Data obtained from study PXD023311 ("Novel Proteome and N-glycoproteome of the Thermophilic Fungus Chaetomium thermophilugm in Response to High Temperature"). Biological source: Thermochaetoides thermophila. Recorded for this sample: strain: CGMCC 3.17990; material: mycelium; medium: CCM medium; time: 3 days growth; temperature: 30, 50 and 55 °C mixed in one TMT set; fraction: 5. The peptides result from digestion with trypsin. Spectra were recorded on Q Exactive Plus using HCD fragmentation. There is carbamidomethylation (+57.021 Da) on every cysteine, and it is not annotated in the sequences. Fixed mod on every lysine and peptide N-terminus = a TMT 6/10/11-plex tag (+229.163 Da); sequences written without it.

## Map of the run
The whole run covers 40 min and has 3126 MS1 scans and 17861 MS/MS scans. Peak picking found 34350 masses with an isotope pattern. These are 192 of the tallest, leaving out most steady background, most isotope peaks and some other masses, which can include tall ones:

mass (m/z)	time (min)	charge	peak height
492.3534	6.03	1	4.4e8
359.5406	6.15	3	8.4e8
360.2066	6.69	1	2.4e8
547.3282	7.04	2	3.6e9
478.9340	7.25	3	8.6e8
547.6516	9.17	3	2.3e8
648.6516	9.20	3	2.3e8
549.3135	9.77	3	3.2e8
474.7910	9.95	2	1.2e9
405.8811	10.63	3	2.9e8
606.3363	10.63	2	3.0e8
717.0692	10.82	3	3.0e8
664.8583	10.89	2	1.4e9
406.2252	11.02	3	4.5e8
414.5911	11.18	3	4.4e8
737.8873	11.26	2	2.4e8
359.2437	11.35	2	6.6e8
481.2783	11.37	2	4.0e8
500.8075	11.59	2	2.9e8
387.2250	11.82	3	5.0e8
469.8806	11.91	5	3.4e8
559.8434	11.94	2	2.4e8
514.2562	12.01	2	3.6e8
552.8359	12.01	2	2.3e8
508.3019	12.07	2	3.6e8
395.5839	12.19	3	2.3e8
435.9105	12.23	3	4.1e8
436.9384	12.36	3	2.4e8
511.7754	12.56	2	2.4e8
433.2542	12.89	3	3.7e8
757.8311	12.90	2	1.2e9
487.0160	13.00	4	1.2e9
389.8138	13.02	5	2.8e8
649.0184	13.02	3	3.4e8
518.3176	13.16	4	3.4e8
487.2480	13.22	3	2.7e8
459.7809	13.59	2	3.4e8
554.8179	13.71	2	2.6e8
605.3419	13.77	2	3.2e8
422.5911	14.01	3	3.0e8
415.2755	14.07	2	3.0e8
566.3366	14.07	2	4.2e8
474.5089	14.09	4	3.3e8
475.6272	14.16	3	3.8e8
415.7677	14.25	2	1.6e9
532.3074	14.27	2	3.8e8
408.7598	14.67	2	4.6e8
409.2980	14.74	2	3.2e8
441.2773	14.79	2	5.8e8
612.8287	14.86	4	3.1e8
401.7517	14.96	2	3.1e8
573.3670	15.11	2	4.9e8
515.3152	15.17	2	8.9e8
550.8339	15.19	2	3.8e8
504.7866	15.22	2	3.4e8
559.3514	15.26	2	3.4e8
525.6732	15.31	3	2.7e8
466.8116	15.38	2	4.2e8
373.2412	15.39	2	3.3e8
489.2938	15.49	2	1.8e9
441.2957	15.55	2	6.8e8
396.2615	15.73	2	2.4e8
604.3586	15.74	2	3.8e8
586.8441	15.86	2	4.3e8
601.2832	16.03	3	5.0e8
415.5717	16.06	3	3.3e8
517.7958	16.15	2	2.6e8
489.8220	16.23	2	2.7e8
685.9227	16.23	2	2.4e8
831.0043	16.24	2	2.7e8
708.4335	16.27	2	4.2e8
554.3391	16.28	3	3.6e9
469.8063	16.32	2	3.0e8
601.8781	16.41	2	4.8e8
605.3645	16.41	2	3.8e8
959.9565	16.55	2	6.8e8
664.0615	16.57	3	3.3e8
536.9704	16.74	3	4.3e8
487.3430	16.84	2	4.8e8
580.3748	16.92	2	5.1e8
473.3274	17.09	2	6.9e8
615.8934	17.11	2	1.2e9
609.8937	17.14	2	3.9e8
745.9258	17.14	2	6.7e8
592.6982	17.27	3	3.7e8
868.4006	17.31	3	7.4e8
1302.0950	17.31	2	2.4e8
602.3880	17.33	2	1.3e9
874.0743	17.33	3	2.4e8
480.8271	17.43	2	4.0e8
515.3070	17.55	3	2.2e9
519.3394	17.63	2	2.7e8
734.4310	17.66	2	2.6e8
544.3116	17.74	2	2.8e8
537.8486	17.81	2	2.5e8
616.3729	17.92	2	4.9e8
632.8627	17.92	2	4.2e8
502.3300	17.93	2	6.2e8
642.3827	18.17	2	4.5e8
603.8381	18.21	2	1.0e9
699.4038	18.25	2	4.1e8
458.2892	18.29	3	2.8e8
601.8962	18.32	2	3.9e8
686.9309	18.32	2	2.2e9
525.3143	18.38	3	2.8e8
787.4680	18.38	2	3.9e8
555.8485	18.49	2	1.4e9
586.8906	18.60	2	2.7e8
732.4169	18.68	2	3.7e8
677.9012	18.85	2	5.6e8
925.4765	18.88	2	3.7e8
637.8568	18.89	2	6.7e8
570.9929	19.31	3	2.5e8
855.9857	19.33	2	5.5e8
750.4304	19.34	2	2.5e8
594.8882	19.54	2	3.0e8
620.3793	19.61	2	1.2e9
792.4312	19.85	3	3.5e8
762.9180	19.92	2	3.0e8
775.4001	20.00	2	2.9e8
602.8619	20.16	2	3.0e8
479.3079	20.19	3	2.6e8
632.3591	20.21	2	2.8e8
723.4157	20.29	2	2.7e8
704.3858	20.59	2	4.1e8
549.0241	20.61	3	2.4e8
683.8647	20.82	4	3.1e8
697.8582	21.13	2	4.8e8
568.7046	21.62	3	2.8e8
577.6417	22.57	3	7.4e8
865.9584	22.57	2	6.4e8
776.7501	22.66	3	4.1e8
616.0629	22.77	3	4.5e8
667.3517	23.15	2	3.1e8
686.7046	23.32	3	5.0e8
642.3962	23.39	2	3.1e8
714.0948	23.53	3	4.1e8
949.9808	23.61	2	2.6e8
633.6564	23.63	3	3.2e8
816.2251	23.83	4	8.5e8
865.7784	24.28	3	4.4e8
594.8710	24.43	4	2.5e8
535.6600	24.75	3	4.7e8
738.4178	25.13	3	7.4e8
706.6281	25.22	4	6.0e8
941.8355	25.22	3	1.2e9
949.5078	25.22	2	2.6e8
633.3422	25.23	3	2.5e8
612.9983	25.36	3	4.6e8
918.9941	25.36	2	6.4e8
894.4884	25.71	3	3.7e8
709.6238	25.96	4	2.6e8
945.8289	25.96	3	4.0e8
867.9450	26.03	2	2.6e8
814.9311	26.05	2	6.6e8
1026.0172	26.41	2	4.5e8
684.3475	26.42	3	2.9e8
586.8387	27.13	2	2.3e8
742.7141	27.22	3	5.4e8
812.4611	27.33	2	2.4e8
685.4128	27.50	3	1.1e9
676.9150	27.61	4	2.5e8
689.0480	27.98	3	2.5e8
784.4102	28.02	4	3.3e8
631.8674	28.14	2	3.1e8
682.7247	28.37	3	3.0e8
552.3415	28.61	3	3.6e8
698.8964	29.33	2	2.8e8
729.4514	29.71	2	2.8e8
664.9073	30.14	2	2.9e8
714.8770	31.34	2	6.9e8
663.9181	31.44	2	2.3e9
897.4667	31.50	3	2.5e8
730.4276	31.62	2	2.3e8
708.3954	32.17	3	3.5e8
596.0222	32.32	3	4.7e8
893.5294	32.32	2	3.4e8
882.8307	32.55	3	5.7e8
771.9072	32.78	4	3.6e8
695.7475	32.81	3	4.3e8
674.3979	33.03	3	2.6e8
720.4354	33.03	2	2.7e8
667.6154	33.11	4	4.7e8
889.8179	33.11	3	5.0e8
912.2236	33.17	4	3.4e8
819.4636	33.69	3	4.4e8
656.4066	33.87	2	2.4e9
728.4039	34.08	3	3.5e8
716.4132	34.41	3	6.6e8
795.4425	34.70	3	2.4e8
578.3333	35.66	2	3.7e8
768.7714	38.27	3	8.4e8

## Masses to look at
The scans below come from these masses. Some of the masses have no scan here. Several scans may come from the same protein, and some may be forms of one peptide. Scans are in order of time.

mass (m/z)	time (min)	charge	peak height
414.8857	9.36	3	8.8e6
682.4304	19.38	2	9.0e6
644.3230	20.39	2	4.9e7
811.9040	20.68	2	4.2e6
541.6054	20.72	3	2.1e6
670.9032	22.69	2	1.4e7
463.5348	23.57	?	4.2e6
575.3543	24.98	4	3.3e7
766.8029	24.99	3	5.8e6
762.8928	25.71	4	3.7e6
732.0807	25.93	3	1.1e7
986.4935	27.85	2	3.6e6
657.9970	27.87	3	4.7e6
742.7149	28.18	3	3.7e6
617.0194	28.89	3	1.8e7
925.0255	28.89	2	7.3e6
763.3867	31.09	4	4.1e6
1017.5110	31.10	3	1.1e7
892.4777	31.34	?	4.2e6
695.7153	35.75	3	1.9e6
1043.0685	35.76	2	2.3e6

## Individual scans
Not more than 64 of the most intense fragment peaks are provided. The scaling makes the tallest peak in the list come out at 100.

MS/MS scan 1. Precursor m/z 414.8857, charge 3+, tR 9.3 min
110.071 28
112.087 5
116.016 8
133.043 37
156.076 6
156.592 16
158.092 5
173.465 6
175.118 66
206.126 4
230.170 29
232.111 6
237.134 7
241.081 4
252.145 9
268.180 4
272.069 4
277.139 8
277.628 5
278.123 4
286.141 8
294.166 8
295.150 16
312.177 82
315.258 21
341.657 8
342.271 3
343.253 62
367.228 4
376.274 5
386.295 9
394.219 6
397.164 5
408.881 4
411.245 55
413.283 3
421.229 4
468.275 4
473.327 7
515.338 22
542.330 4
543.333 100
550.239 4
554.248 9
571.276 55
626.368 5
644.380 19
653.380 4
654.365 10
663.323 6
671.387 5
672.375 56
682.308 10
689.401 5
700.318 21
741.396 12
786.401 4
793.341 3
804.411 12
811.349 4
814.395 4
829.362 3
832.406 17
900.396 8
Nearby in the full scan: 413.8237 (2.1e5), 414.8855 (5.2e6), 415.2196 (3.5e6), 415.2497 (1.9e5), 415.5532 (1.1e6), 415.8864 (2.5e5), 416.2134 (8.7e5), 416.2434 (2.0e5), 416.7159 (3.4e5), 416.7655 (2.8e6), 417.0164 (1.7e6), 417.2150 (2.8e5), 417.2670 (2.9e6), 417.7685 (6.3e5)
Peptide: IAEECVHR
Estimated probability: 99%
Fragment ions:
110.071 28 immonium H
112.087 5 immonium R-NH3
116.016 8 ?
133.043 37 immonium C(cam)
156.076 6 ?
156.592 16 y(2) 2+
158.092 5 y(1)-NH3
173.465 6 ?
175.118 66 y(1)
206.126 4 y(3) 2+
230.170 29 cleaved tag
232.111 6 ?
237.134 7 VH internal
241.081 4 ?
252.145 9 ?
268.180 4 ?
272.069 4 ?
277.139 8 ?
277.628 5 y(4)-NH3 2+
278.123 4 ?
286.141 8 y(4) 2+
294.166 8 y(2)-H2O
295.150 16 y(2)-NH3
312.177 82 y(2)
315.258 21 a(1)
341.657 8 y(5)-H2O 2+
342.271 3 ?
343.253 62 b(1)
367.228 4 ?
376.274 5 ?
386.295 9 a(2)
394.219 6 y(3)-NH3
397.164 5 CVH internal
408.881 4 prec-H2O 3+
411.245 55 y(3)
413.283 3 ?
421.229 4 ?
468.275 4 ?
473.327 7 ?
515.338 22 a(3)
542.330 4 ?
543.333 100 b(3)
550.239 4 ?
554.248 9 y(4)-NH3
571.276 55 y(4)
626.368 5 ?
644.380 19 a(4)
653.380 4 ?
654.365 10 b(4)-H2O
663.323 6 ?
671.387 5 ?
672.375 56 b(4)
682.308 10 y(5)-H2O
689.401 5 ?
700.318 21 y(5)
741.396 12 ?
786.401 4 ?
793.341 3 ?
804.411 12 a(5)
811.349 4 y(6)-H2O
814.395 4 b(5)-H2O
829.362 3 y(6)
832.406 17 b(5)
900.396 8 y(7)

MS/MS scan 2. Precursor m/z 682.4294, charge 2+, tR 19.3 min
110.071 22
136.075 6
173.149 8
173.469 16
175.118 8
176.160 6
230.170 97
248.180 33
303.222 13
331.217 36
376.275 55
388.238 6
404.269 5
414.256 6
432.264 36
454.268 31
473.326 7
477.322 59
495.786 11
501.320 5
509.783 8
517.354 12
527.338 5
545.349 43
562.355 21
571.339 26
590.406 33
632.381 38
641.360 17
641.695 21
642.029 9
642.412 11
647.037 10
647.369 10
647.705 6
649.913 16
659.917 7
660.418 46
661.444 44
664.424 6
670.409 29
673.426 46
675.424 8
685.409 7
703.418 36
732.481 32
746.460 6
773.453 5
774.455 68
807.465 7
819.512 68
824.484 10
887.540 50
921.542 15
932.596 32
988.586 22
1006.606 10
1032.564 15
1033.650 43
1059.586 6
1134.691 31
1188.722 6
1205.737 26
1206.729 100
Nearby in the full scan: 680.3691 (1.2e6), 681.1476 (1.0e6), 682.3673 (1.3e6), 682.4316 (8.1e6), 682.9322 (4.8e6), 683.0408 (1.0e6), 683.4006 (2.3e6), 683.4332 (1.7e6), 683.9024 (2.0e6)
Peptide: TTLSAAITK
Estimated probability: 99%
Fragment ions:
110.071 22 ?
136.075 6 ?
173.149 8 ?
173.469 16 ?
175.118 8 ?
176.160 6 ?
230.170 97 cleaved tag
248.180 33 ?
303.222 13 a(1)
331.217 36 b(1)
376.275 55 y(1)
388.238 6 ?
404.269 5 a(2)
414.256 6 b(2)-H2O
432.264 36 b(2)
454.268 31 ?
473.326 7 ?
477.322 59 y(2)
495.786 11 ?
501.320 5 ?
509.783 8 ?
517.354 12 a(3)
527.338 5 b(3)-H2O
545.349 43 b(3)
562.355 21 ?
571.339 26 ?
590.406 33 y(3)
632.381 38 b(4)
641.360 17 ?
641.695 21 ?
642.029 9 ?
642.412 11 ?
647.037 10 ?
647.369 10 ?
647.705 6 ?
649.913 16 ?
659.917 7 ?
660.418 46 ?
661.444 44 y(4)
664.424 6 ?
670.409 29 ?
673.426 46 prec-H2O 2+
675.424 8 a(5)
685.409 7 b(5)-H2O
703.418 36 b(5)
732.481 32 y(5)
746.460 6 a(6)
773.453 5 ?
774.455 68 b(6)
807.465 7 ?
819.512 68 y(6)
824.484 10 ?
887.540 50 b(7)
921.542 15 ?
932.596 32 y(7)
988.586 22 b(8)
1006.606 10 ?
1032.564 15 ?
1033.650 43 y(8)
1059.586 6 ?
1134.691 31 ?
1188.722 6 ?
1205.737 26 ?
1206.729 100 ?

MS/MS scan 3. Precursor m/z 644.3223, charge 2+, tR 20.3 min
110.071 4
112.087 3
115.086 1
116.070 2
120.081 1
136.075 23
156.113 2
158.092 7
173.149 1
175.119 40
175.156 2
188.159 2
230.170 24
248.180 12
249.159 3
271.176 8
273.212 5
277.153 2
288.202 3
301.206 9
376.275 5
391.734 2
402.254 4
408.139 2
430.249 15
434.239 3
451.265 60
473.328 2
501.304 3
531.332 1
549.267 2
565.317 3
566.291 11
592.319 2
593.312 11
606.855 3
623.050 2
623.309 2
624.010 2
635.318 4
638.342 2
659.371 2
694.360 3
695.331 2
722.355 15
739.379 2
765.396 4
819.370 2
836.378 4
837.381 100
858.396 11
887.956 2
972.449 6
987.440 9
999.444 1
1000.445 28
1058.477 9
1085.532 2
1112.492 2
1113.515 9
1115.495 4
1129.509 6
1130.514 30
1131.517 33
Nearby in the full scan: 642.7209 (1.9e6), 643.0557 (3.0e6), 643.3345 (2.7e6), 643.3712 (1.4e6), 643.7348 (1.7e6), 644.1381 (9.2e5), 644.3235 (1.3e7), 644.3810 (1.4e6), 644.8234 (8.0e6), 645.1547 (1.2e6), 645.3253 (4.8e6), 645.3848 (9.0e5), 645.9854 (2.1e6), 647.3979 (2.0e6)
Peptide: AEYEDYLR
Estimated probability: 99%
Fragment ions:
110.071 4 ?
112.087 3 immonium R-NH3
115.086 1 ?
116.070 2 ?
120.081 1 ?
136.075 23 immonium Y
156.113 2 ?
158.092 7 y(1)-NH3
173.149 1 ?
175.119 40 y(1)
175.156 2 ?
188.159 2 ?
230.170 24 cleaved tag
248.180 12 ?
249.159 3 YL-CO internal
271.176 8 y(2)-NH3
273.212 5 a(1)
277.153 2 YL internal
288.202 3 y(2)
301.206 9 b(1)
376.275 5 ?
391.734 2 ?
402.254 4 a(2)
408.139 2 YED internal
430.249 15 b(2)
434.239 3 y(3)-NH3
451.265 60 y(3)
473.328 2 ?
501.304 3 ?
531.332 1 ?
549.267 2 y(4)-NH3
565.317 3 a(3)
566.291 11 y(4)
592.319 2 ?
593.312 11 b(3)
606.855 3 ?
623.050 2 ?
623.309 2 ?
624.010 2 ?
635.318 4 prec-H2O 2+
638.342 2 ?
659.371 2 ?
694.360 3 a(4)
695.331 2 y(5)
722.355 15 b(4)
739.379 2 ?
765.396 4 ?
819.370 2 b(5)-H2O
836.378 4 ?
837.381 100 b(5)
858.396 11 y(6)
887.956 2 ?
972.449 6 a(6)
987.440 9 y(7)
999.444 1 ?
1000.445 28 b(6)
1058.477 9 ?
1085.532 2 ?
1112.492 2 ?
1113.515 9 ?
1115.495 4 ?
1129.509 6 ?
1130.514 30 ?
1131.517 33 ?

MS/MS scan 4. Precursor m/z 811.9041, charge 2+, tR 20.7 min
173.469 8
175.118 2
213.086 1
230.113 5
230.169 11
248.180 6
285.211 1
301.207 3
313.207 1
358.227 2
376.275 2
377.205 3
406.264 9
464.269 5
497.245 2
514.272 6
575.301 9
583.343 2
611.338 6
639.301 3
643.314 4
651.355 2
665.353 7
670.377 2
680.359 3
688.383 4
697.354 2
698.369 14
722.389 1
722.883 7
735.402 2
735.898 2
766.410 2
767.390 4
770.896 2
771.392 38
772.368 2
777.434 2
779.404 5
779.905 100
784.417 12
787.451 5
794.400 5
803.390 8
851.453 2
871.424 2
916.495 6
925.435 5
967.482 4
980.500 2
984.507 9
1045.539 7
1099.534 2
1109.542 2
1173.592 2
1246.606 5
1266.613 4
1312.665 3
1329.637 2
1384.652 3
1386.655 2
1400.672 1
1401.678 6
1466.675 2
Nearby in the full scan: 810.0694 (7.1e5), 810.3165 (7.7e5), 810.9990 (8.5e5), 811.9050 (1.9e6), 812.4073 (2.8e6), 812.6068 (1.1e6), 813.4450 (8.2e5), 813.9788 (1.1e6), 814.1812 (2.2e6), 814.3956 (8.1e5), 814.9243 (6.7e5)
Peptide: M(+15.99)FDLVEEQRPN
Estimated probability: 99%
Fragment ions:
173.469 8 ?
175.118 2 ?
213.086 1 y(2)-NH3
230.113 5 y(2)
230.169 11 cleaved tag
248.180 6 ?
285.211 1 ?
301.207 3 ?
313.207 1 ?
358.227 2 ?
376.275 2 ?
377.205 3 b(1)
406.264 9 ?
464.269 5 ?
497.245 2 y(4)-NH3
514.272 6 y(4)
575.301 9 b(3)-CH4SO
583.343 2 ?
611.338 6 ?
639.301 3 b(3)
643.314 4 y(5)
651.355 2 ?
665.353 7 ?
670.377 2 ?
680.359 3 ?
688.383 4 b(4)-CH4SO
697.354 2 b(9) 2+
698.369 14 ?
722.389 1 ?
722.883 7 ?
735.402 2 ?
735.898 2 ?
766.410 2 ?
767.390 4 ?
770.896 2 ?
771.392 38 ?
772.368 2 ?
777.434 2 ?
779.404 5 ?
779.905 100 prec-CH4SO 2+
784.417 12 ?
787.451 5 b(5)-CH4SO
794.400 5 ?
803.390 8 prec-NH3 2+
851.453 2 b(5)
871.424 2 y(7)
916.495 6 b(6)-CH4SO
925.435 5 ?
967.482 4 y(8)-NH3
980.500 2 b(6)
984.507 9 y(8)
1045.539 7 b(7)-CH4SO
1099.534 2 y(9)
1109.542 2 b(7)
1173.592 2 b(8)-CH4SO
1246.606 5 y(10)
1266.613 4 ?
1312.665 3 ?
1329.637 2 ?
1384.652 3 ?
1386.655 2 ?
1400.672 1 ?
1401.678 6 ?
1466.675 2 ?

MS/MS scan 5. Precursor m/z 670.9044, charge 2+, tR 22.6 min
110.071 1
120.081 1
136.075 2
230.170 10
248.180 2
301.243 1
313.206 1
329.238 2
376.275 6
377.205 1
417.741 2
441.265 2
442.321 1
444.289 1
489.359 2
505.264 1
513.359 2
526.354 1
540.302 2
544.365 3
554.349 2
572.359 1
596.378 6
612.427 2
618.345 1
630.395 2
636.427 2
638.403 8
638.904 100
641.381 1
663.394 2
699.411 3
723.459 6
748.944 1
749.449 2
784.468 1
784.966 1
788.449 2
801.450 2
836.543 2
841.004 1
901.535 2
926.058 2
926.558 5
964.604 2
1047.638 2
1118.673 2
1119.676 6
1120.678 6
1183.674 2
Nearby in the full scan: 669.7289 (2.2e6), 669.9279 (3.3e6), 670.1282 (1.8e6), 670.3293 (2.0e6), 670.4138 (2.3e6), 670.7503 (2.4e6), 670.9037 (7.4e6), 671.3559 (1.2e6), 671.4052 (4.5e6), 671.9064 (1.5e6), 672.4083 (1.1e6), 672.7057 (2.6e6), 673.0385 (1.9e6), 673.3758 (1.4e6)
Peptide: M(+15.99)QISFIK
Estimated probability: 90%
Fragment ions:
110.071 1 ?
120.081 1 immonium F
136.075 2 ?
230.170 10 cleaved tag
248.180 2 ?
301.243 1 ?
313.206 1 ?
329.238 2 ?
376.275 6 y(1)
377.205 1 b(1)
417.741 2 ?
441.265 2 b(2)-CH4SO
442.321 1 ?
444.289 1 ?
489.359 2 y(2)
505.264 1 b(2)
513.359 2 ?
526.354 1 ?
540.302 2 ?
544.365 3 ?
554.349 2 b(3)-CH4SO
572.359 1 ?
596.378 6 ?
612.427 2 ?
618.345 1 b(3)
630.395 2 ?
636.427 2 y(3)
638.403 8 ?
638.904 100 prec-CH4SO 2+
641.381 1 b(4)-CH4SO
663.394 2 ?
699.411 3 ?
723.459 6 y(4)
748.944 1 ?
749.449 2 ?
784.468 1 ?
784.966 1 ?
788.449 2 b(5)-CH4SO
801.450 2 ?
836.543 2 y(5)
841.004 1 ?
901.535 2 b(6)-CH4SO
926.058 2 ?
926.558 5 ?
964.604 2 y(6)
1047.638 2 ?
1118.673 2 ?
1119.676 6 ?
1120.678 6 ?
1183.674 2 ?

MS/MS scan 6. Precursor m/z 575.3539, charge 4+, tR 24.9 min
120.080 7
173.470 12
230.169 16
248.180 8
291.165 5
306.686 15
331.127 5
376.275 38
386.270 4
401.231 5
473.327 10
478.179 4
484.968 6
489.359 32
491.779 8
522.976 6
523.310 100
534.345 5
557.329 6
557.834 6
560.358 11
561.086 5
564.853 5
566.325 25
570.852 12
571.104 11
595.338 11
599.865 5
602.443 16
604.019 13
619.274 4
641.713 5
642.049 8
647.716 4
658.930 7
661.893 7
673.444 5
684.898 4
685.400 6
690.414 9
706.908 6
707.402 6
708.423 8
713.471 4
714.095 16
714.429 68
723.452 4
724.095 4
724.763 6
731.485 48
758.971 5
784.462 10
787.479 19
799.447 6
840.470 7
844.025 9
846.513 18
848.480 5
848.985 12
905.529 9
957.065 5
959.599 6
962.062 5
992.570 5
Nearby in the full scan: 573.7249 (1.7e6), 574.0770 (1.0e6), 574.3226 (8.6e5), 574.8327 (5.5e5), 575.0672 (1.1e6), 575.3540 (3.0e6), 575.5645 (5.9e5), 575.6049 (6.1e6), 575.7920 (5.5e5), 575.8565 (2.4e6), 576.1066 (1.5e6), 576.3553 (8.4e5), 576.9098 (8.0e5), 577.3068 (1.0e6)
Peptide: RPEIGAEKIDELLK
Estimated probability: 99%
Fragment ions:
120.080 7 ?
173.470 12 ?
230.169 16 cleaved tag
248.180 8 ?
291.165 5 ?
306.686 15 b(3) 2+
331.127 5 ?
376.275 38 y(1)
386.270 4 b(1)
401.231 5 ?
473.327 10 ?
478.179 4 ?
484.968 6 b(9) 3+
489.359 32 y(2)
491.779 8 b(7) 2+
522.976 6 ?
523.310 100 b(10) 3+
534.345 5 ?
557.329 6 ?
557.834 6 ?
560.358 11 ?
561.086 5 ?
564.853 5 ?
566.325 25 b(11) 3+
570.852 12 prec-H2O 4+
571.104 11 prec-NH3 4+
595.338 11 b(3)-NH3
599.865 5 ?
602.443 16 y(3)
604.019 13 b(12) 3+
619.274 4 ?
641.713 5 b(13) 3+
642.049 8 b(13) 3+ isotope
647.716 4 ?
658.930 7 y(7) 2+
661.893 7 b(8)-NH3 2+
673.444 5 ?
684.898 4 ?
685.400 6 ?
690.414 9 ?
706.908 6 ?
707.402 6 ?
708.423 8 b(4)-NH3
713.471 4 y(4)-H2O
714.095 16 ?
714.429 68 ?
723.452 4 y(8) 2+
724.095 4 ?
724.763 6 ?
731.485 48 y(4)
758.971 5 y(9) 2+
784.462 10 b(10) 2+
787.479 19 y(10) 2+
799.447 6 ?
840.470 7 b(11)-NH3 2+
844.025 9 y(11) 2+
846.513 18 y(5)
848.480 5 ?
848.985 12 b(11) 2+
905.529 9 b(12) 2+
957.065 5 y(13) 2+
959.599 6 y(6)
962.062 5 b(13) 2+
992.570 5 ?

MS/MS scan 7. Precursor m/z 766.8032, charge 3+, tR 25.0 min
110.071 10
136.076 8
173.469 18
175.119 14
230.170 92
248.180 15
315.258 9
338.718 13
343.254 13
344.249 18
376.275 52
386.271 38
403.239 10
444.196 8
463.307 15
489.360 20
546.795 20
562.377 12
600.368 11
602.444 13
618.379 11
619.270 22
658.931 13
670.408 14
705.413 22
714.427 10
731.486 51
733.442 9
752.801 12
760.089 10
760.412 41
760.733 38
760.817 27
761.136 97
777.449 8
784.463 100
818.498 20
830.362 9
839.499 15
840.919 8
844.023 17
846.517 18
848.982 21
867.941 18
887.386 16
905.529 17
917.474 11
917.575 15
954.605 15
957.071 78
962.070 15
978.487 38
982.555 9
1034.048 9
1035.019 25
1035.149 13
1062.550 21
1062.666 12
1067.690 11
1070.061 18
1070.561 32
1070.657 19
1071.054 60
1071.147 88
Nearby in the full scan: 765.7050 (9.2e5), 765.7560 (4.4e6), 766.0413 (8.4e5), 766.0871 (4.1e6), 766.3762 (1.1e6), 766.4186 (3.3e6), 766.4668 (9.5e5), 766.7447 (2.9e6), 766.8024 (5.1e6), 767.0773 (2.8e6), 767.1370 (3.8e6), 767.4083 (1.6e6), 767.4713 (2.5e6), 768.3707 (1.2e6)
Same neutral mass as scan 6, in a different charge state and at about the same time. The peaks in common include that scan's y(1), y(2), y(3), y(4), y(5), y(7) 2+, y(11) 2+ and y(13) 2+.
Peptide: RPEIGAEKIDELLK
Estimated probability: 99%
Fragment ions:
110.071 10 ?
136.076 8 ?
173.469 18 ?
175.119 14 ?
230.170 92 cleaved tag
248.180 15 ?
315.258 9 ?
338.718 13 ?
343.254 13 ?
344.249 18 ?
376.275 52 y(1)
386.271 38 b(1)
403.239 10 ?
444.196 8 ?
463.307 15 ?
489.360 20 y(2)
546.795 20 ?
562.377 12 ?
600.368 11 ?
602.444 13 y(3)
618.379 11 ?
619.270 22 ?
658.931 13 y(7) 2+
670.408 14 b(8) 2+
705.413 22 ?
714.427 10 ?
731.486 51 y(4)
733.442 9 ?
752.801 12 ?
760.089 10 ?
760.412 41 ?
760.733 38 ?
760.817 27 ?
761.136 97 prec-NH3 3+
777.449 8 ?
784.463 100 b(10) 2+
818.498 20 ?
830.362 9 ?
839.499 15 ?
840.919 8 ?
844.023 17 y(11) 2+
846.517 18 y(5)
848.982 21 b(11) 2+
867.941 18 ?
887.386 16 ?
905.529 17 b(12) 2+
917.474 11 ?
917.575 15 ?
954.605 15 ?
957.071 78 y(13) 2+
962.070 15 b(13) 2+
978.487 38 ?
982.555 9 b(7)
1034.048 9 ?
1035.019 25 ?
1035.149 13 ?
1062.550 21 ?
1062.666 12 ?
1067.690 11 ?
1070.061 18 ?
1070.561 32 ?
1070.657 19 ?
1071.054 60 ?
1071.147 88 ?

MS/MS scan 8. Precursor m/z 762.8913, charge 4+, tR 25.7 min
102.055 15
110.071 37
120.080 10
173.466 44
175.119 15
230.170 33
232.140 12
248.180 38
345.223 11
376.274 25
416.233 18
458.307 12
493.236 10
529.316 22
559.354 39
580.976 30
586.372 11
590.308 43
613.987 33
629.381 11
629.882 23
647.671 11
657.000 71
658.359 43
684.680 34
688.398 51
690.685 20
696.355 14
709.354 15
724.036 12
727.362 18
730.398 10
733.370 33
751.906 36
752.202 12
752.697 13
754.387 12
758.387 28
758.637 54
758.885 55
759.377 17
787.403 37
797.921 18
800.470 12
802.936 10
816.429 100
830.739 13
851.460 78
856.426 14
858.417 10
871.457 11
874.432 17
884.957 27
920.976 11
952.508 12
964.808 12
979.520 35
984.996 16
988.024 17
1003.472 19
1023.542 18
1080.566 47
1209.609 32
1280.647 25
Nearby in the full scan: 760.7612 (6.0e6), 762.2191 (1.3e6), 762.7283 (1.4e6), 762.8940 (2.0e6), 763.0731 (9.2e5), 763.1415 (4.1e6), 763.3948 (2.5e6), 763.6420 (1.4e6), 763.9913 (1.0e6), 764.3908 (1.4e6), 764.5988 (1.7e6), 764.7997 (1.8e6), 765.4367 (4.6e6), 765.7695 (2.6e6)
Peptide: ADLEESEAAKEHAETQYETLLGR
Estimated probability: 99%
Fragment ions:
102.055 15 immonium E
110.071 37 immonium H
120.080 10 ?
173.466 44 ?
175.119 15 y(1)
230.170 33 cleaved tag
232.140 12 y(2)
248.180 38 ?
345.223 11 y(3)
376.274 25 ?
416.233 18 b(2)
458.307 12 y(4)
493.236 10 ?
529.316 22 b(3)
559.354 39 y(5)
580.976 30 ?
586.372 11 ?
590.308 43 b(12) 3+
613.987 33 b(13) 3+
629.381 11 EAAK internal
629.882 23 ?
647.671 11 ?
657.000 71 b(14) 3+
658.359 43 b(4)
684.680 34 ?
688.398 51 y(6)
690.685 20 b(15) 3+
696.355 14 ?
709.354 15 y(12) 2+
724.036 12 ?
727.362 18 ?
730.398 10 ?
733.370 33 b(16) 3+
751.906 36 b(10) 2+
752.202 12 ?
752.697 13 ?
754.387 12 ?
758.387 28 prec-H2O 4+
758.637 54 prec-NH3 4+
758.885 55 prec-NH3 4+ isotope
759.377 17 ?
787.403 37 b(5)
797.921 18 ?
800.470 12 ?
802.936 10 ?
816.429 100 b(11) 2+
830.739 13 b(18) 3+
851.460 78 y(7)
856.426 14 b(6)-H2O
858.417 10 ?
871.457 11 ?
874.432 17 b(6)
884.957 27 b(12) 2+
920.976 11 ?
952.508 12 y(14) 2+
964.808 12 ?
979.520 35 y(8)
984.996 16 b(14) 2+
988.024 17 y(15) 2+
1003.472 19 b(7)
1023.542 18 y(16) 2+
1080.566 47 y(9)
1209.609 32 y(10)
1280.647 25 y(11)

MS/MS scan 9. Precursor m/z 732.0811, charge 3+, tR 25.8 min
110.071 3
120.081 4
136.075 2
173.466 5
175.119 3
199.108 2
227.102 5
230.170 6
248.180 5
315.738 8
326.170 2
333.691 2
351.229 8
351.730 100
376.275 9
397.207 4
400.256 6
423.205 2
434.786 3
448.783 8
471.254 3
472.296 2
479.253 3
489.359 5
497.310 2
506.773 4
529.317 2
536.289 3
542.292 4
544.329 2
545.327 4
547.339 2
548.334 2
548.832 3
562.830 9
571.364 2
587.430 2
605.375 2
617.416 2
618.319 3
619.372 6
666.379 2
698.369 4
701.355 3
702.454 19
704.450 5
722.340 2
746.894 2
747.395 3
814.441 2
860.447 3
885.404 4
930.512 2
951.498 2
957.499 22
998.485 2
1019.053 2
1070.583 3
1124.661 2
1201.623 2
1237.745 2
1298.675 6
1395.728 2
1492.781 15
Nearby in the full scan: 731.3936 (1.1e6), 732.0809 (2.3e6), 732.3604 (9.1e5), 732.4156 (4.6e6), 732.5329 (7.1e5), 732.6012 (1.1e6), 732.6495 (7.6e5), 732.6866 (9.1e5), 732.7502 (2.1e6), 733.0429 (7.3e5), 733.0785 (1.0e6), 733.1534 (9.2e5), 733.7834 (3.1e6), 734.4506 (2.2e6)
Peptide: KDPPPMLPELSELNR
Estimated probability: 99%
Fragment ions:
110.071 3 ?
120.081 4 ?
136.075 2 ?
173.466 5 ?
175.119 3 y(1)
199.108 2 PE-CO internal
227.102 5 PE internal
230.170 6 cleaved tag
248.180 5 ?
315.738 8 ?
326.170 2 ?
333.691 2 ?
351.229 8 ?
351.730 100 b(2) 2+
376.275 9 ?
397.207 4 ?
400.256 6 b(3) 2+
423.205 2 PPPM internal
434.786 3 ?
448.783 8 b(4) 2+
471.254 3 ?
472.296 2 ?
479.253 3 y(8) 2+
489.359 5 ?
497.310 2 b(5) 2+
506.773 4 ?
529.317 2 ?
536.289 3 PPPML internal
542.292 4 ?
544.329 2 ?
545.327 4 ?
547.339 2 ?
548.334 2 ?
548.832 3 ?
562.830 9 b(6) 2+
571.364 2 ?
587.430 2 b(1)
605.375 2 ?
617.416 2 ?
618.319 3 y(5)
619.372 6 b(7) 2+
666.379 2 ?
698.369 4 y(12) 2+
701.355 3 ?
702.454 19 b(2)
704.450 5 ?
722.340 2 ?
746.894 2 y(13) 2+
747.395 3 y(13) 2+ isotope
814.441 2 ?
860.447 3 y(7)
885.404 4 ?
930.512 2 ?
951.498 2 ?
957.499 22 y(8)
998.485 2 ?
1019.053 2 ?
1070.583 3 y(9)
1124.661 2 b(6)
1201.623 2 y(10)
1237.745 2 b(7)
1298.675 6 y(11)
1395.728 2 y(12)
1492.781 15 y(13)

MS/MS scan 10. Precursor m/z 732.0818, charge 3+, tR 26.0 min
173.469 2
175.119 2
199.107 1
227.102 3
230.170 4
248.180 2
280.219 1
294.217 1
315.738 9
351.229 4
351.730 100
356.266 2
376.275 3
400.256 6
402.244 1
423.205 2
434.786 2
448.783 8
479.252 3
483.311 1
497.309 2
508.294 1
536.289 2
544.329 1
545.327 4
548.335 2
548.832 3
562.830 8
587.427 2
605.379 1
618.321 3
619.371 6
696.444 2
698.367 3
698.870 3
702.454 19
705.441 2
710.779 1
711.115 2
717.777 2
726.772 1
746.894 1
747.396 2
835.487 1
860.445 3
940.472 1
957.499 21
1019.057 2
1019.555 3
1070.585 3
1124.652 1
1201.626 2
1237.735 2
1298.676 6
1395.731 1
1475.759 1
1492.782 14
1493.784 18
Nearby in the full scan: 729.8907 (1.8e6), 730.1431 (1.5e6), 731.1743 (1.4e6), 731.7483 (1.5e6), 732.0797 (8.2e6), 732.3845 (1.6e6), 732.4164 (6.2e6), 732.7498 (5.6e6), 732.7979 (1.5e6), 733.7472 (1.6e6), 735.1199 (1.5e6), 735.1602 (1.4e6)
Same precursor as scan 9 and at about the same time. Shared peaks include scan 9's y(8) 2+, y(9), y(10), y(11), y(12), y(12) 2+, y(13) and y(13) 2+.
Peptide: KDPPPMLPELSELNR
Estimated probability: 99%
Fragment ions:
173.469 2 ?
175.119 2 y(1)
199.107 1 PE-CO internal
227.102 3 PE internal
230.170 4 cleaved tag
248.180 2 ?
280.219 1 ?
294.217 1 b(1) 2+
315.738 9 ?
351.229 4 ?
351.730 100 b(2) 2+
356.266 2 ?
376.275 3 ?
400.256 6 b(3) 2+
402.244 1 y(3)
423.205 2 PPPM internal
434.786 2 ?
448.783 8 b(4) 2+
479.252 3 y(8) 2+
483.311 1 ?
497.309 2 b(5) 2+
508.294 1 ?
536.289 2 PPPML internal
544.329 1 ?
545.327 4 ?
548.335 2 ?
548.832 3 ?
562.830 8 b(6) 2+
587.427 2 b(1)
605.379 1 ?
618.321 3 y(5)
619.371 6 b(7) 2+
696.444 2 ?
698.367 3 y(12) 2+
698.870 3 y(12) 2+ isotope
702.454 19 b(2)
705.441 2 ?
710.779 1 ?
711.115 2 ?
717.777 2 ?
726.772 1 ?
746.894 1 y(13) 2+
747.396 2 y(13) 2+ isotope
835.487 1 ?
860.445 3 y(7)
940.472 1 y(8)-NH3
957.499 21 y(8)
1019.057 2 ?
1019.555 3 ?
1070.585 3 y(9)
1124.652 1 b(6)
1201.626 2 y(10)
1237.735 2 b(7)
1298.676 6 y(11)
1395.731 1 y(12)
1475.759 1 y(13)-NH3
1492.782 14 y(13)
1493.784 18 y(13) isotope

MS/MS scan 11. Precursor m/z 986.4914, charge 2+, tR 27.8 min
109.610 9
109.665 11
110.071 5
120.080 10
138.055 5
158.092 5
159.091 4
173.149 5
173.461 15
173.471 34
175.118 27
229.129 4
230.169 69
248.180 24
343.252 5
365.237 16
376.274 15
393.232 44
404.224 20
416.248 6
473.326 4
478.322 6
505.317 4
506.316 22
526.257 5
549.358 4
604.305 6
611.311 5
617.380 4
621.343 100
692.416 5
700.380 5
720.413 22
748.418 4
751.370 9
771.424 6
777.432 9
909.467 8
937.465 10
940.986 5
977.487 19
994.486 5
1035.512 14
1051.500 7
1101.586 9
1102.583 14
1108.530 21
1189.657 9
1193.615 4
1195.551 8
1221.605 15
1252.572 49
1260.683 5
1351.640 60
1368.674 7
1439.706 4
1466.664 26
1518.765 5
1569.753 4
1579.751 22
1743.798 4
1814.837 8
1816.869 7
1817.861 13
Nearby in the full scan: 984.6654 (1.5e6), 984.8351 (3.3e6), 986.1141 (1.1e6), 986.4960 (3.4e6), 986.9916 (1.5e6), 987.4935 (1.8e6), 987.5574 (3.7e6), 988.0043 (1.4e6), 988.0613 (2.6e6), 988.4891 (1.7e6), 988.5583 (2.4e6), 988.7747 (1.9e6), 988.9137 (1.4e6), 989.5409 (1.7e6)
Peptide: YLDVGCGGGIFAESAAR
Estimated probability: 99%
Fragment ions:
109.610 9 ?
109.665 11 ?
110.071 5 ?
120.080 10 immonium F
138.055 5 ?
158.092 5 y(1)-NH3
159.091 4 ?
173.149 5 ?
173.461 15 ?
173.471 34 ?
175.118 27 y(1)
229.129 4 y(2)-NH3
230.169 69 cleaved tag
248.180 24 ?
343.252 5 ?
365.237 16 a(1)
376.274 15 ?
393.232 44 b(1)
404.224 20 y(4)
416.248 6 ?
473.326 4 ?
478.322 6 a(2)
505.317 4 ?
506.316 22 b(2)
526.257 5 ?
549.358 4 ?
604.305 6 y(6)
611.311 5 ?
617.380 4 ?
621.343 100 b(3)
692.416 5 a(4)
700.380 5 ?
720.413 22 b(4)
748.418 4 ?
751.370 9 y(7)
771.424 6 ?
777.432 9 b(5)
909.467 8 a(6)
937.465 10 b(6)
940.986 5 ?
977.487 19 prec-H2O 2+
994.486 5 b(7)
1035.512 14 y(11)
1051.500 7 b(8)
1101.586 9 ?
1102.583 14 ?
1108.530 21 b(9)
1189.657 9 ?
1193.615 4 a(10)
1195.551 8 y(12)
1221.605 15 b(10)
1252.572 49 y(13)
1260.683 5 ?
1351.640 60 y(14)
1368.674 7 b(11)
1439.706 4 b(12)
1466.664 26 y(15)
1518.765 5 ?
1569.753 4 ?
1579.751 22 y(16)
1743.798 4 ?
1814.837 8 ?
1816.869 7 ?
1817.861 13 ?

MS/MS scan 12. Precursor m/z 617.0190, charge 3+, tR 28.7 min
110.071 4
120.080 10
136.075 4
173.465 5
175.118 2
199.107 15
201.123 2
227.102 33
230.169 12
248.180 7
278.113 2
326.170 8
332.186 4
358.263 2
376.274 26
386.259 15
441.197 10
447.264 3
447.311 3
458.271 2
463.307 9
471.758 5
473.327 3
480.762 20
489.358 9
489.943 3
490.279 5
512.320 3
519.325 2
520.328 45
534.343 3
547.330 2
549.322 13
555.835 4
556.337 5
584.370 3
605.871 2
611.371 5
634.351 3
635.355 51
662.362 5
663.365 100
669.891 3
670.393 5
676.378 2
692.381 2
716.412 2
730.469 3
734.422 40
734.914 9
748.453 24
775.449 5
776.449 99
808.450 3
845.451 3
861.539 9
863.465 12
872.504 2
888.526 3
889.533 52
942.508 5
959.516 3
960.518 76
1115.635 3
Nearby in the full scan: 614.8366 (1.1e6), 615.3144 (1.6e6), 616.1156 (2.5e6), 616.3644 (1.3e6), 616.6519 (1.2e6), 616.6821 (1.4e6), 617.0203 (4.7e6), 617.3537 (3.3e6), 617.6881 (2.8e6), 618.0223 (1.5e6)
Peptide: GVYNLLPEVDGSK
Estimated probability: 99%
Fragment ions:
110.071 4 ?
120.080 10 ?
136.075 4 immonium Y
173.465 5 ?
175.118 2 ?
199.107 15 PE-CO internal
201.123 2 ?
227.102 33 PE internal
230.169 12 cleaved tag
248.180 7 ?
278.113 2 YN internal
326.170 8 PEV internal
332.186 4 ?
358.263 2 a(2)
376.274 26 y(1)
386.259 15 b(2)
441.197 10 PEVD internal
447.264 3 ?
447.311 3 ?
458.271 2 ?
463.307 9 y(2)
471.758 5 y(7)-H2O 2+
473.327 3 ?
480.762 20 y(7) 2+
489.358 9 ?
489.943 3 ?
490.279 5 ?
512.320 3 ?
519.325 2 ?
520.328 45 y(3)
534.343 3 ?
547.330 2 ?
549.322 13 b(3)
555.835 4 ?
556.337 5 ?
584.370 3 ?
605.871 2 ?
611.371 5 ?
634.351 3 ?
635.355 51 y(4)
662.362 5 ?
663.365 100 b(4)
669.891 3 ?
670.393 5 ?
676.378 2 ?
692.381 2 ?
716.412 2 y(5)-H2O
730.469 3 ?
734.422 40 y(5)
734.914 9 ?
748.453 24 a(5)
775.449 5 ?
776.449 99 b(5)
808.450 3 ?
845.451 3 y(6)-H2O
861.539 9 a(6)
863.465 12 y(6)
872.504 2 b(6)-NH3
888.526 3 ?
889.533 52 b(6)
942.508 5 y(7)-H2O
959.516 3 ?
960.518 76 y(7)
1115.635 3 b(8)

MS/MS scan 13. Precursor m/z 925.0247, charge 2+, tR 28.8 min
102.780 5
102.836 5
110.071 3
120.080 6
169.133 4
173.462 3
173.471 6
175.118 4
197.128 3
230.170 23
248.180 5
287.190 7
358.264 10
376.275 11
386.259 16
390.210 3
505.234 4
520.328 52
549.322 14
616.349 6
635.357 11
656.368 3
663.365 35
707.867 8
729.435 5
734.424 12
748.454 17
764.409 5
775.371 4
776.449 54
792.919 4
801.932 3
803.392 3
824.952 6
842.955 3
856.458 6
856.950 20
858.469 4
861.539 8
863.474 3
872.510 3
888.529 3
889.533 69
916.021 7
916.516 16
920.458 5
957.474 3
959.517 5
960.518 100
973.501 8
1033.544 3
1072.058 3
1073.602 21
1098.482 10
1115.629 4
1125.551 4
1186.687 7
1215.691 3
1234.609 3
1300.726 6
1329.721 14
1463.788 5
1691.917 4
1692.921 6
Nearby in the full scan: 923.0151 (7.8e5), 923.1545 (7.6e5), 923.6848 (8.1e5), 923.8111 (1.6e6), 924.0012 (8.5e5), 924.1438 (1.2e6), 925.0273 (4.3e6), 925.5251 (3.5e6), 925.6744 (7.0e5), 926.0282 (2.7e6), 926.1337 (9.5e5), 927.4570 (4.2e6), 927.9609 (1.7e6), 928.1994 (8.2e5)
The same neutral mass as scan 12, in a different charge state and at about the same time. Shared peaks include that scan's b(5), b(6), b(8), y(1), y(3), y(4), y(5) and y(7).
Peptide: GVYNLLPEVDGSK
Estimated probability: 99%
Fragment ions:
102.780 5 ?
102.836 5 ?
110.071 3 ?
120.080 6 ?
169.133 4 ?
173.462 3 ?
173.471 6 ?
175.118 4 ?
197.128 3 ?
230.170 23 cleaved tag
248.180 5 ?
287.190 7 b(1)
358.264 10 a(2)
376.275 11 y(1)
386.259 16 b(2)
390.210 3 ?
505.234 4 ?
520.328 52 y(3)
549.322 14 b(3)
616.349 6 ?
635.357 11 y(4)
656.368 3 ?
663.365 35 b(4)
707.867 8 ?
729.435 5 ?
734.424 12 y(5)
748.454 17 a(5)
764.409 5 ?
775.371 4 ?
776.449 54 b(5)
792.919 4 ?
801.932 3 ?
803.392 3 ?
824.952 6 ?
842.955 3 ?
856.458 6 ?
856.950 20 ?
858.469 4 ?
861.539 8 a(6)
863.474 3 ?
872.510 3 b(6)-NH3
888.529 3 ?
889.533 69 b(6)
916.021 7 prec-H2O 2+
916.516 16 prec-NH3 2+
920.458 5 ?
957.474 3 ?
959.517 5 ?
960.518 100 y(7)
973.501 8 ?
1033.544 3 ?
1072.058 3 ?
1073.602 21 y(8)
1098.482 10 ?
1115.629 4 b(8)
1125.551 4 ?
1186.687 7 y(9)
1215.691 3 ?
1234.609 3 ?
1300.726 6 y(10)
1329.721 14 b(10)
1463.788 5 y(11)
1691.917 4 ?
1692.921 6 ?

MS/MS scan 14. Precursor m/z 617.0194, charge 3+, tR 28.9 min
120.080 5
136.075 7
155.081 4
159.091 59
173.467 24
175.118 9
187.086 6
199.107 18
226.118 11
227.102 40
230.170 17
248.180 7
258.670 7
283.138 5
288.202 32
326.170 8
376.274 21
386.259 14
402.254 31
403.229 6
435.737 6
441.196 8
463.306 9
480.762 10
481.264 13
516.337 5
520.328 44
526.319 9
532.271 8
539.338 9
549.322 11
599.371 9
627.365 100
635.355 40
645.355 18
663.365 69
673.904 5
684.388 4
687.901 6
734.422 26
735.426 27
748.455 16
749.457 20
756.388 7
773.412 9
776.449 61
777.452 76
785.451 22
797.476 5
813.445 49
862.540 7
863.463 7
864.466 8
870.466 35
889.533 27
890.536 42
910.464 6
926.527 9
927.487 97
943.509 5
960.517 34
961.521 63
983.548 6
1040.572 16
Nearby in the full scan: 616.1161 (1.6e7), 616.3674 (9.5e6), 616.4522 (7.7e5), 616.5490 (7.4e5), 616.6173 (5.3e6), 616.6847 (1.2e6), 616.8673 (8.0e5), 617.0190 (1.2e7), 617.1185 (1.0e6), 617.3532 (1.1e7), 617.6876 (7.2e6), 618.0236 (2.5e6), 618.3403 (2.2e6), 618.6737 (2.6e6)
Same precursor as scan 12 and at about the same time. Shared peaks include scan 12's y(1), y(2), y(3), y(4), y(5), y(6), y(7) and y(7) 2+.
Peptide: GVYNLLPEVDGSK
Estimated probability: 99%
Fragment ions:
120.080 5 ?
136.075 7 immonium Y
155.081 4 ?
159.091 59 ?
173.467 24 ?
175.118 9 ?
187.086 6 ?
199.107 18 ?
226.118 11 ?
227.102 40 ?
230.170 17 cleaved tag
248.180 7 ?
258.670 7 ?
283.138 5 ?
288.202 32 ?
326.170 8 PEV internal
376.274 21 y(1)
386.259 14 b(2)
402.254 31 ?
403.229 6 ?
435.737 6 ?
441.196 8 PEVD internal
463.306 9 y(2)
480.762 10 y(7) 2+
481.264 13 ?
516.337 5 ?
520.328 44 y(3)
526.319 9 ?
532.271 8 ?
539.338 9 ?
549.322 11 b(3)
599.371 9 ?
627.365 100 ?
635.355 40 y(4)
645.355 18 b(4)-H2O
663.365 69 b(4)
673.904 5 ?
684.388 4 ?
687.901 6 ?
734.422 26 y(5)
735.426 27 ?
748.455 16 a(5)
749.457 20 ?
756.388 7 ?
773.412 9 y(12)-NH3 2+
776.449 61 b(5)
777.452 76 ?
785.451 22 ?
797.476 5 ?
813.445 49 ?
862.540 7 ?
863.463 7 y(6)
864.466 8 ?
870.466 35 ?
889.533 27 b(6)
890.536 42 ?
910.464 6 ?
926.527 9 ?
927.487 97 ?
943.509 5 ?
960.517 34 y(7)
961.521 63 ?
983.548 6 ?
1040.572 16 ?

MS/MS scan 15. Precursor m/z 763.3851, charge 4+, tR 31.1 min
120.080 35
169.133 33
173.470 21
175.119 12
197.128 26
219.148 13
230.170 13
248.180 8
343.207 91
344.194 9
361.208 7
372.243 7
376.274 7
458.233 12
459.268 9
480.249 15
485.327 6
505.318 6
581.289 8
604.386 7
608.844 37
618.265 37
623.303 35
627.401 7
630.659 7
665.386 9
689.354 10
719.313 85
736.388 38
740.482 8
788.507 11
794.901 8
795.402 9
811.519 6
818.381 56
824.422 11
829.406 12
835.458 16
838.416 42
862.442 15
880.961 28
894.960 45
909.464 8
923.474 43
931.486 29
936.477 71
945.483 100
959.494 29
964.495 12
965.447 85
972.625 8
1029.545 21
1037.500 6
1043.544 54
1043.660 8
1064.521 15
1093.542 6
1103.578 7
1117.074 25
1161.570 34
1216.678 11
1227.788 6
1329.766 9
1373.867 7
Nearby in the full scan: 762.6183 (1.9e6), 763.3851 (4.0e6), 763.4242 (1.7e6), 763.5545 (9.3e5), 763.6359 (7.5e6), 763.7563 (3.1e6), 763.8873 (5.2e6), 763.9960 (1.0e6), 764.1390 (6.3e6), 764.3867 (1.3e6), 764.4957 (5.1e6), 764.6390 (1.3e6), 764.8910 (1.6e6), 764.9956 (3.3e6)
Peptide: MFDLVEEQRPNSLTPVFVTCDPAR
Estimated probability: 99%
Fragment ions:
120.080 35 immonium F
169.133 33 PV-CO internal
173.470 21 ?
175.119 12 y(1)
197.128 26 PV internal
219.148 13 ?
230.170 13 cleaved tag
248.180 8 ?
343.207 91 y(3)
344.194 9 PVF internal
361.208 7 b(1)
372.243 7 ?
376.274 7 ?
458.233 12 y(4)
459.268 9 ?
480.249 15 ?
485.327 6 ?
505.318 6 ?
581.289 8 y(10) 2+
604.386 7 ?
608.844 37 ?
618.265 37 y(5)
623.303 35 b(3)
627.401 7 ?
630.659 7 ?
665.386 9 ?
689.354 10 b(9) 2+
719.313 85 y(6)
736.388 38 b(4)
740.482 8 ?
788.507 11 ?
794.901 8 b(11) 2+
795.402 9 b(11) 2+ isotope
811.519 6 ?
818.381 56 y(7)
824.422 11 ?
829.406 12 b(12)-H2O 2+
835.458 16 b(5)
838.416 42 b(12) 2+
862.442 15 ?
880.961 28 ?
894.960 45 b(13) 2+
909.464 8 ?
923.474 43 ?
931.486 29 ?
936.477 71 b(14)-H2O 2+
945.483 100 b(14) 2+
959.494 29 ?
964.495 12 b(6)
965.447 85 y(8)
972.625 8 ?
1029.545 21 ?
1037.500 6 ?
1043.544 54 b(16) 2+
1043.660 8 ?
1064.521 15 y(9)
1093.542 6 b(7)
1103.578 7 ?
1117.074 25 b(17) 2+
1161.570 34 y(10)
1216.678 11 ?
1227.788 6 ?
1329.766 9 ?
1373.867 7 ?

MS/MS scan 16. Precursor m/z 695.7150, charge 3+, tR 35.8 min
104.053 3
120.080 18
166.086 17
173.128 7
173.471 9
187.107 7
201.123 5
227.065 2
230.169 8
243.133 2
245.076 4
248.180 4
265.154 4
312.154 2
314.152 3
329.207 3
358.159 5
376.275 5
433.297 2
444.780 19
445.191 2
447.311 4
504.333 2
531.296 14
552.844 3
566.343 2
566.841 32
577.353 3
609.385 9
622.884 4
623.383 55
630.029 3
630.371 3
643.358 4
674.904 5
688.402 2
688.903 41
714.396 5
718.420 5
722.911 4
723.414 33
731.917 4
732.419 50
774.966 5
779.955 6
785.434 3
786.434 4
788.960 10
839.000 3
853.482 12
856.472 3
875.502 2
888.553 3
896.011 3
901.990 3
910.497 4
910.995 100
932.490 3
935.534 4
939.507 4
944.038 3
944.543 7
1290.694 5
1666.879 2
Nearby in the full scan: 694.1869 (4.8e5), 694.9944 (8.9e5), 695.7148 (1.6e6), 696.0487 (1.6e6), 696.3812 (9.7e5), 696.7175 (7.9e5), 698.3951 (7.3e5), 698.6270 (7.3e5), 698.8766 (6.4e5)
Peptide: SVDKPFLMSIEDVF
Estimated probability: 99%
Fragment ions:
104.053 3 immonium M
120.080 18 immonium F
166.086 17 y(1)
173.128 7 SI-CO internal
173.471 9 ?
187.107 7 ?
201.123 5 SI internal
227.065 2 ED-H2O internal
230.169 8 cleaved tag
243.133 2 IE internal
245.076 4 ED internal
248.180 4 ?
265.154 4 y(2)
312.154 2 ?
314.152 3 ?
329.207 3 ?
358.159 5 IED internal
376.275 5 ?
433.297 2 ?
444.780 19 b(4) 2+
445.191 2 SIED internal
447.311 4 ?
504.333 2 ?
531.296 14 b(3)
552.844 3 ?
566.343 2 ?
566.841 32 b(6) 2+
577.353 3 ?
609.385 9 ?
622.884 4 ?
623.383 55 b(7) 2+
630.029 3 ?
630.371 3 ?
643.358 4 ?
674.904 5 ?
688.402 2 ?
688.903 41 b(8) 2+
714.396 5 ?
718.420 5 ?
722.911 4 ?
723.414 33 b(9)-H2O 2+
731.917 4 ?
732.419 50 b(9) 2+
774.966 5 ?
779.955 6 b(10)-H2O 2+
785.434 3 ?
786.434 4 ?
788.960 10 b(10) 2+
839.000 3 ?
853.482 12 b(11) 2+
856.472 3 ?
875.502 2 ?
888.553 3 b(4)
896.011 3 ?
901.990 3 b(12)-H2O 2+
910.497 4 ?
910.995 100 b(12) 2+
932.490 3 ?
935.534 4 ?
939.507 4 ?
944.038 3 ?
944.543 7 ?
1290.694 5 ?
1666.879 2 ?

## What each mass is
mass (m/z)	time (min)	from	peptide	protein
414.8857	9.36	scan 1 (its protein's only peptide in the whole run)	IAEECVHR	D-lactate dehydrogenase (cytochrome) (G0SHU4) (rests on one peptide)
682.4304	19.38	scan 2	TTLSAAITK	Elongation factor Tu (G0SGB5)
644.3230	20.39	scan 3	AEYEDYLR	L-ornithine N(5)-monooxygenase [NAD(P)H] (G0S8B7)
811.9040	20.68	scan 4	M(+15.99)FDLVEEQRPN	Cytochrome c oxidase-like protein (G0S1N2)
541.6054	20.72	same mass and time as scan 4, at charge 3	M(+15.99)FDLVEEQRPN	Cytochrome c oxidase-like protein (G0S1N2)
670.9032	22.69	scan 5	M(+15.99)QISFIK	L-ornithine N(5)-monooxygenase [NAD(P)H] (G0S8B7)
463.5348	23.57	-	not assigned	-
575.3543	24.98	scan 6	RPEIGAEKIDELLK	Elongation factor Tu (G0SGB5)
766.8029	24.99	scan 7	RPEIGAEKIDELLK	Elongation factor Tu (G0SGB5)
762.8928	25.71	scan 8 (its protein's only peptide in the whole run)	ADLEESEAAKEHAETQYETLLGR	GRIP domain-containing protein (G0S1H1) (rests on one peptide)
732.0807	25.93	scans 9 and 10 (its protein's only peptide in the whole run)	KDPPPMLPELSELNR	Uncharacterized protein (G0S1E0) (rests on one peptide)
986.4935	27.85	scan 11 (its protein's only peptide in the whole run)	YLDVGCGGGIFAESAAR	COQ3 (rests on one peptide)
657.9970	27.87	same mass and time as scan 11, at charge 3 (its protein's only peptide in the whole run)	YLDVGCGGGIFAESAAR	COQ3 (rests on one peptide)
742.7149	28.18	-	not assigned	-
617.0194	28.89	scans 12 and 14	GVYNLLPEVDGSK	L-ornithine N(5)-monooxygenase [NAD(P)H] (G0S8B7)
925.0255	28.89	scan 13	GVYNLLPEVDGSK	L-ornithine N(5)-monooxygenase [NAD(P)H] (G0S8B7)
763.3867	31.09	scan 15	MFDLVEEQRPNSLTPVFVTCDPAR	Cytochrome c oxidase-like protein (G0S1N2)
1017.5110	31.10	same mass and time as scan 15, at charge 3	MFDLVEEQRPNSLTPVFVTCDPAR	Cytochrome c oxidase-like protein (G0S1N2)
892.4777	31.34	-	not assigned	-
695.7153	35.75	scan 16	SVDKPFLMSIEDVF	Elongation factor Tu (G0SGB5)
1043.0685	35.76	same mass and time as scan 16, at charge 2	SVDKPFLMSIEDVF	Elongation factor Tu (G0SGB5)

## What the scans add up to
- Scans 2, 6, 7 and 16: 3 peptides of Elongation factor Tu (CTHT_0065730, G0SGB5, Chaetomium thermophilum). These scans cover residues 68-76, 225-238 and 250-263 of its 444 residues.
- Scans 3, 5, 12, 13 and 14: 3 peptides of L-ornithine N(5)-monooxygenase [NAD(P)H] (CTHT_0021170, G0S8B7, Chaetomium thermophilum). These scans cover residues 112-118, 156-163 and 422-434 of its 491 residues.
- Scans 4 and 15: 2 peptides of Cytochrome c oxidase-like protein (CTHT_0014210, G0S1N2, Chaetomium thermophilum). These scans cover residues 165-188 of its 286 residues.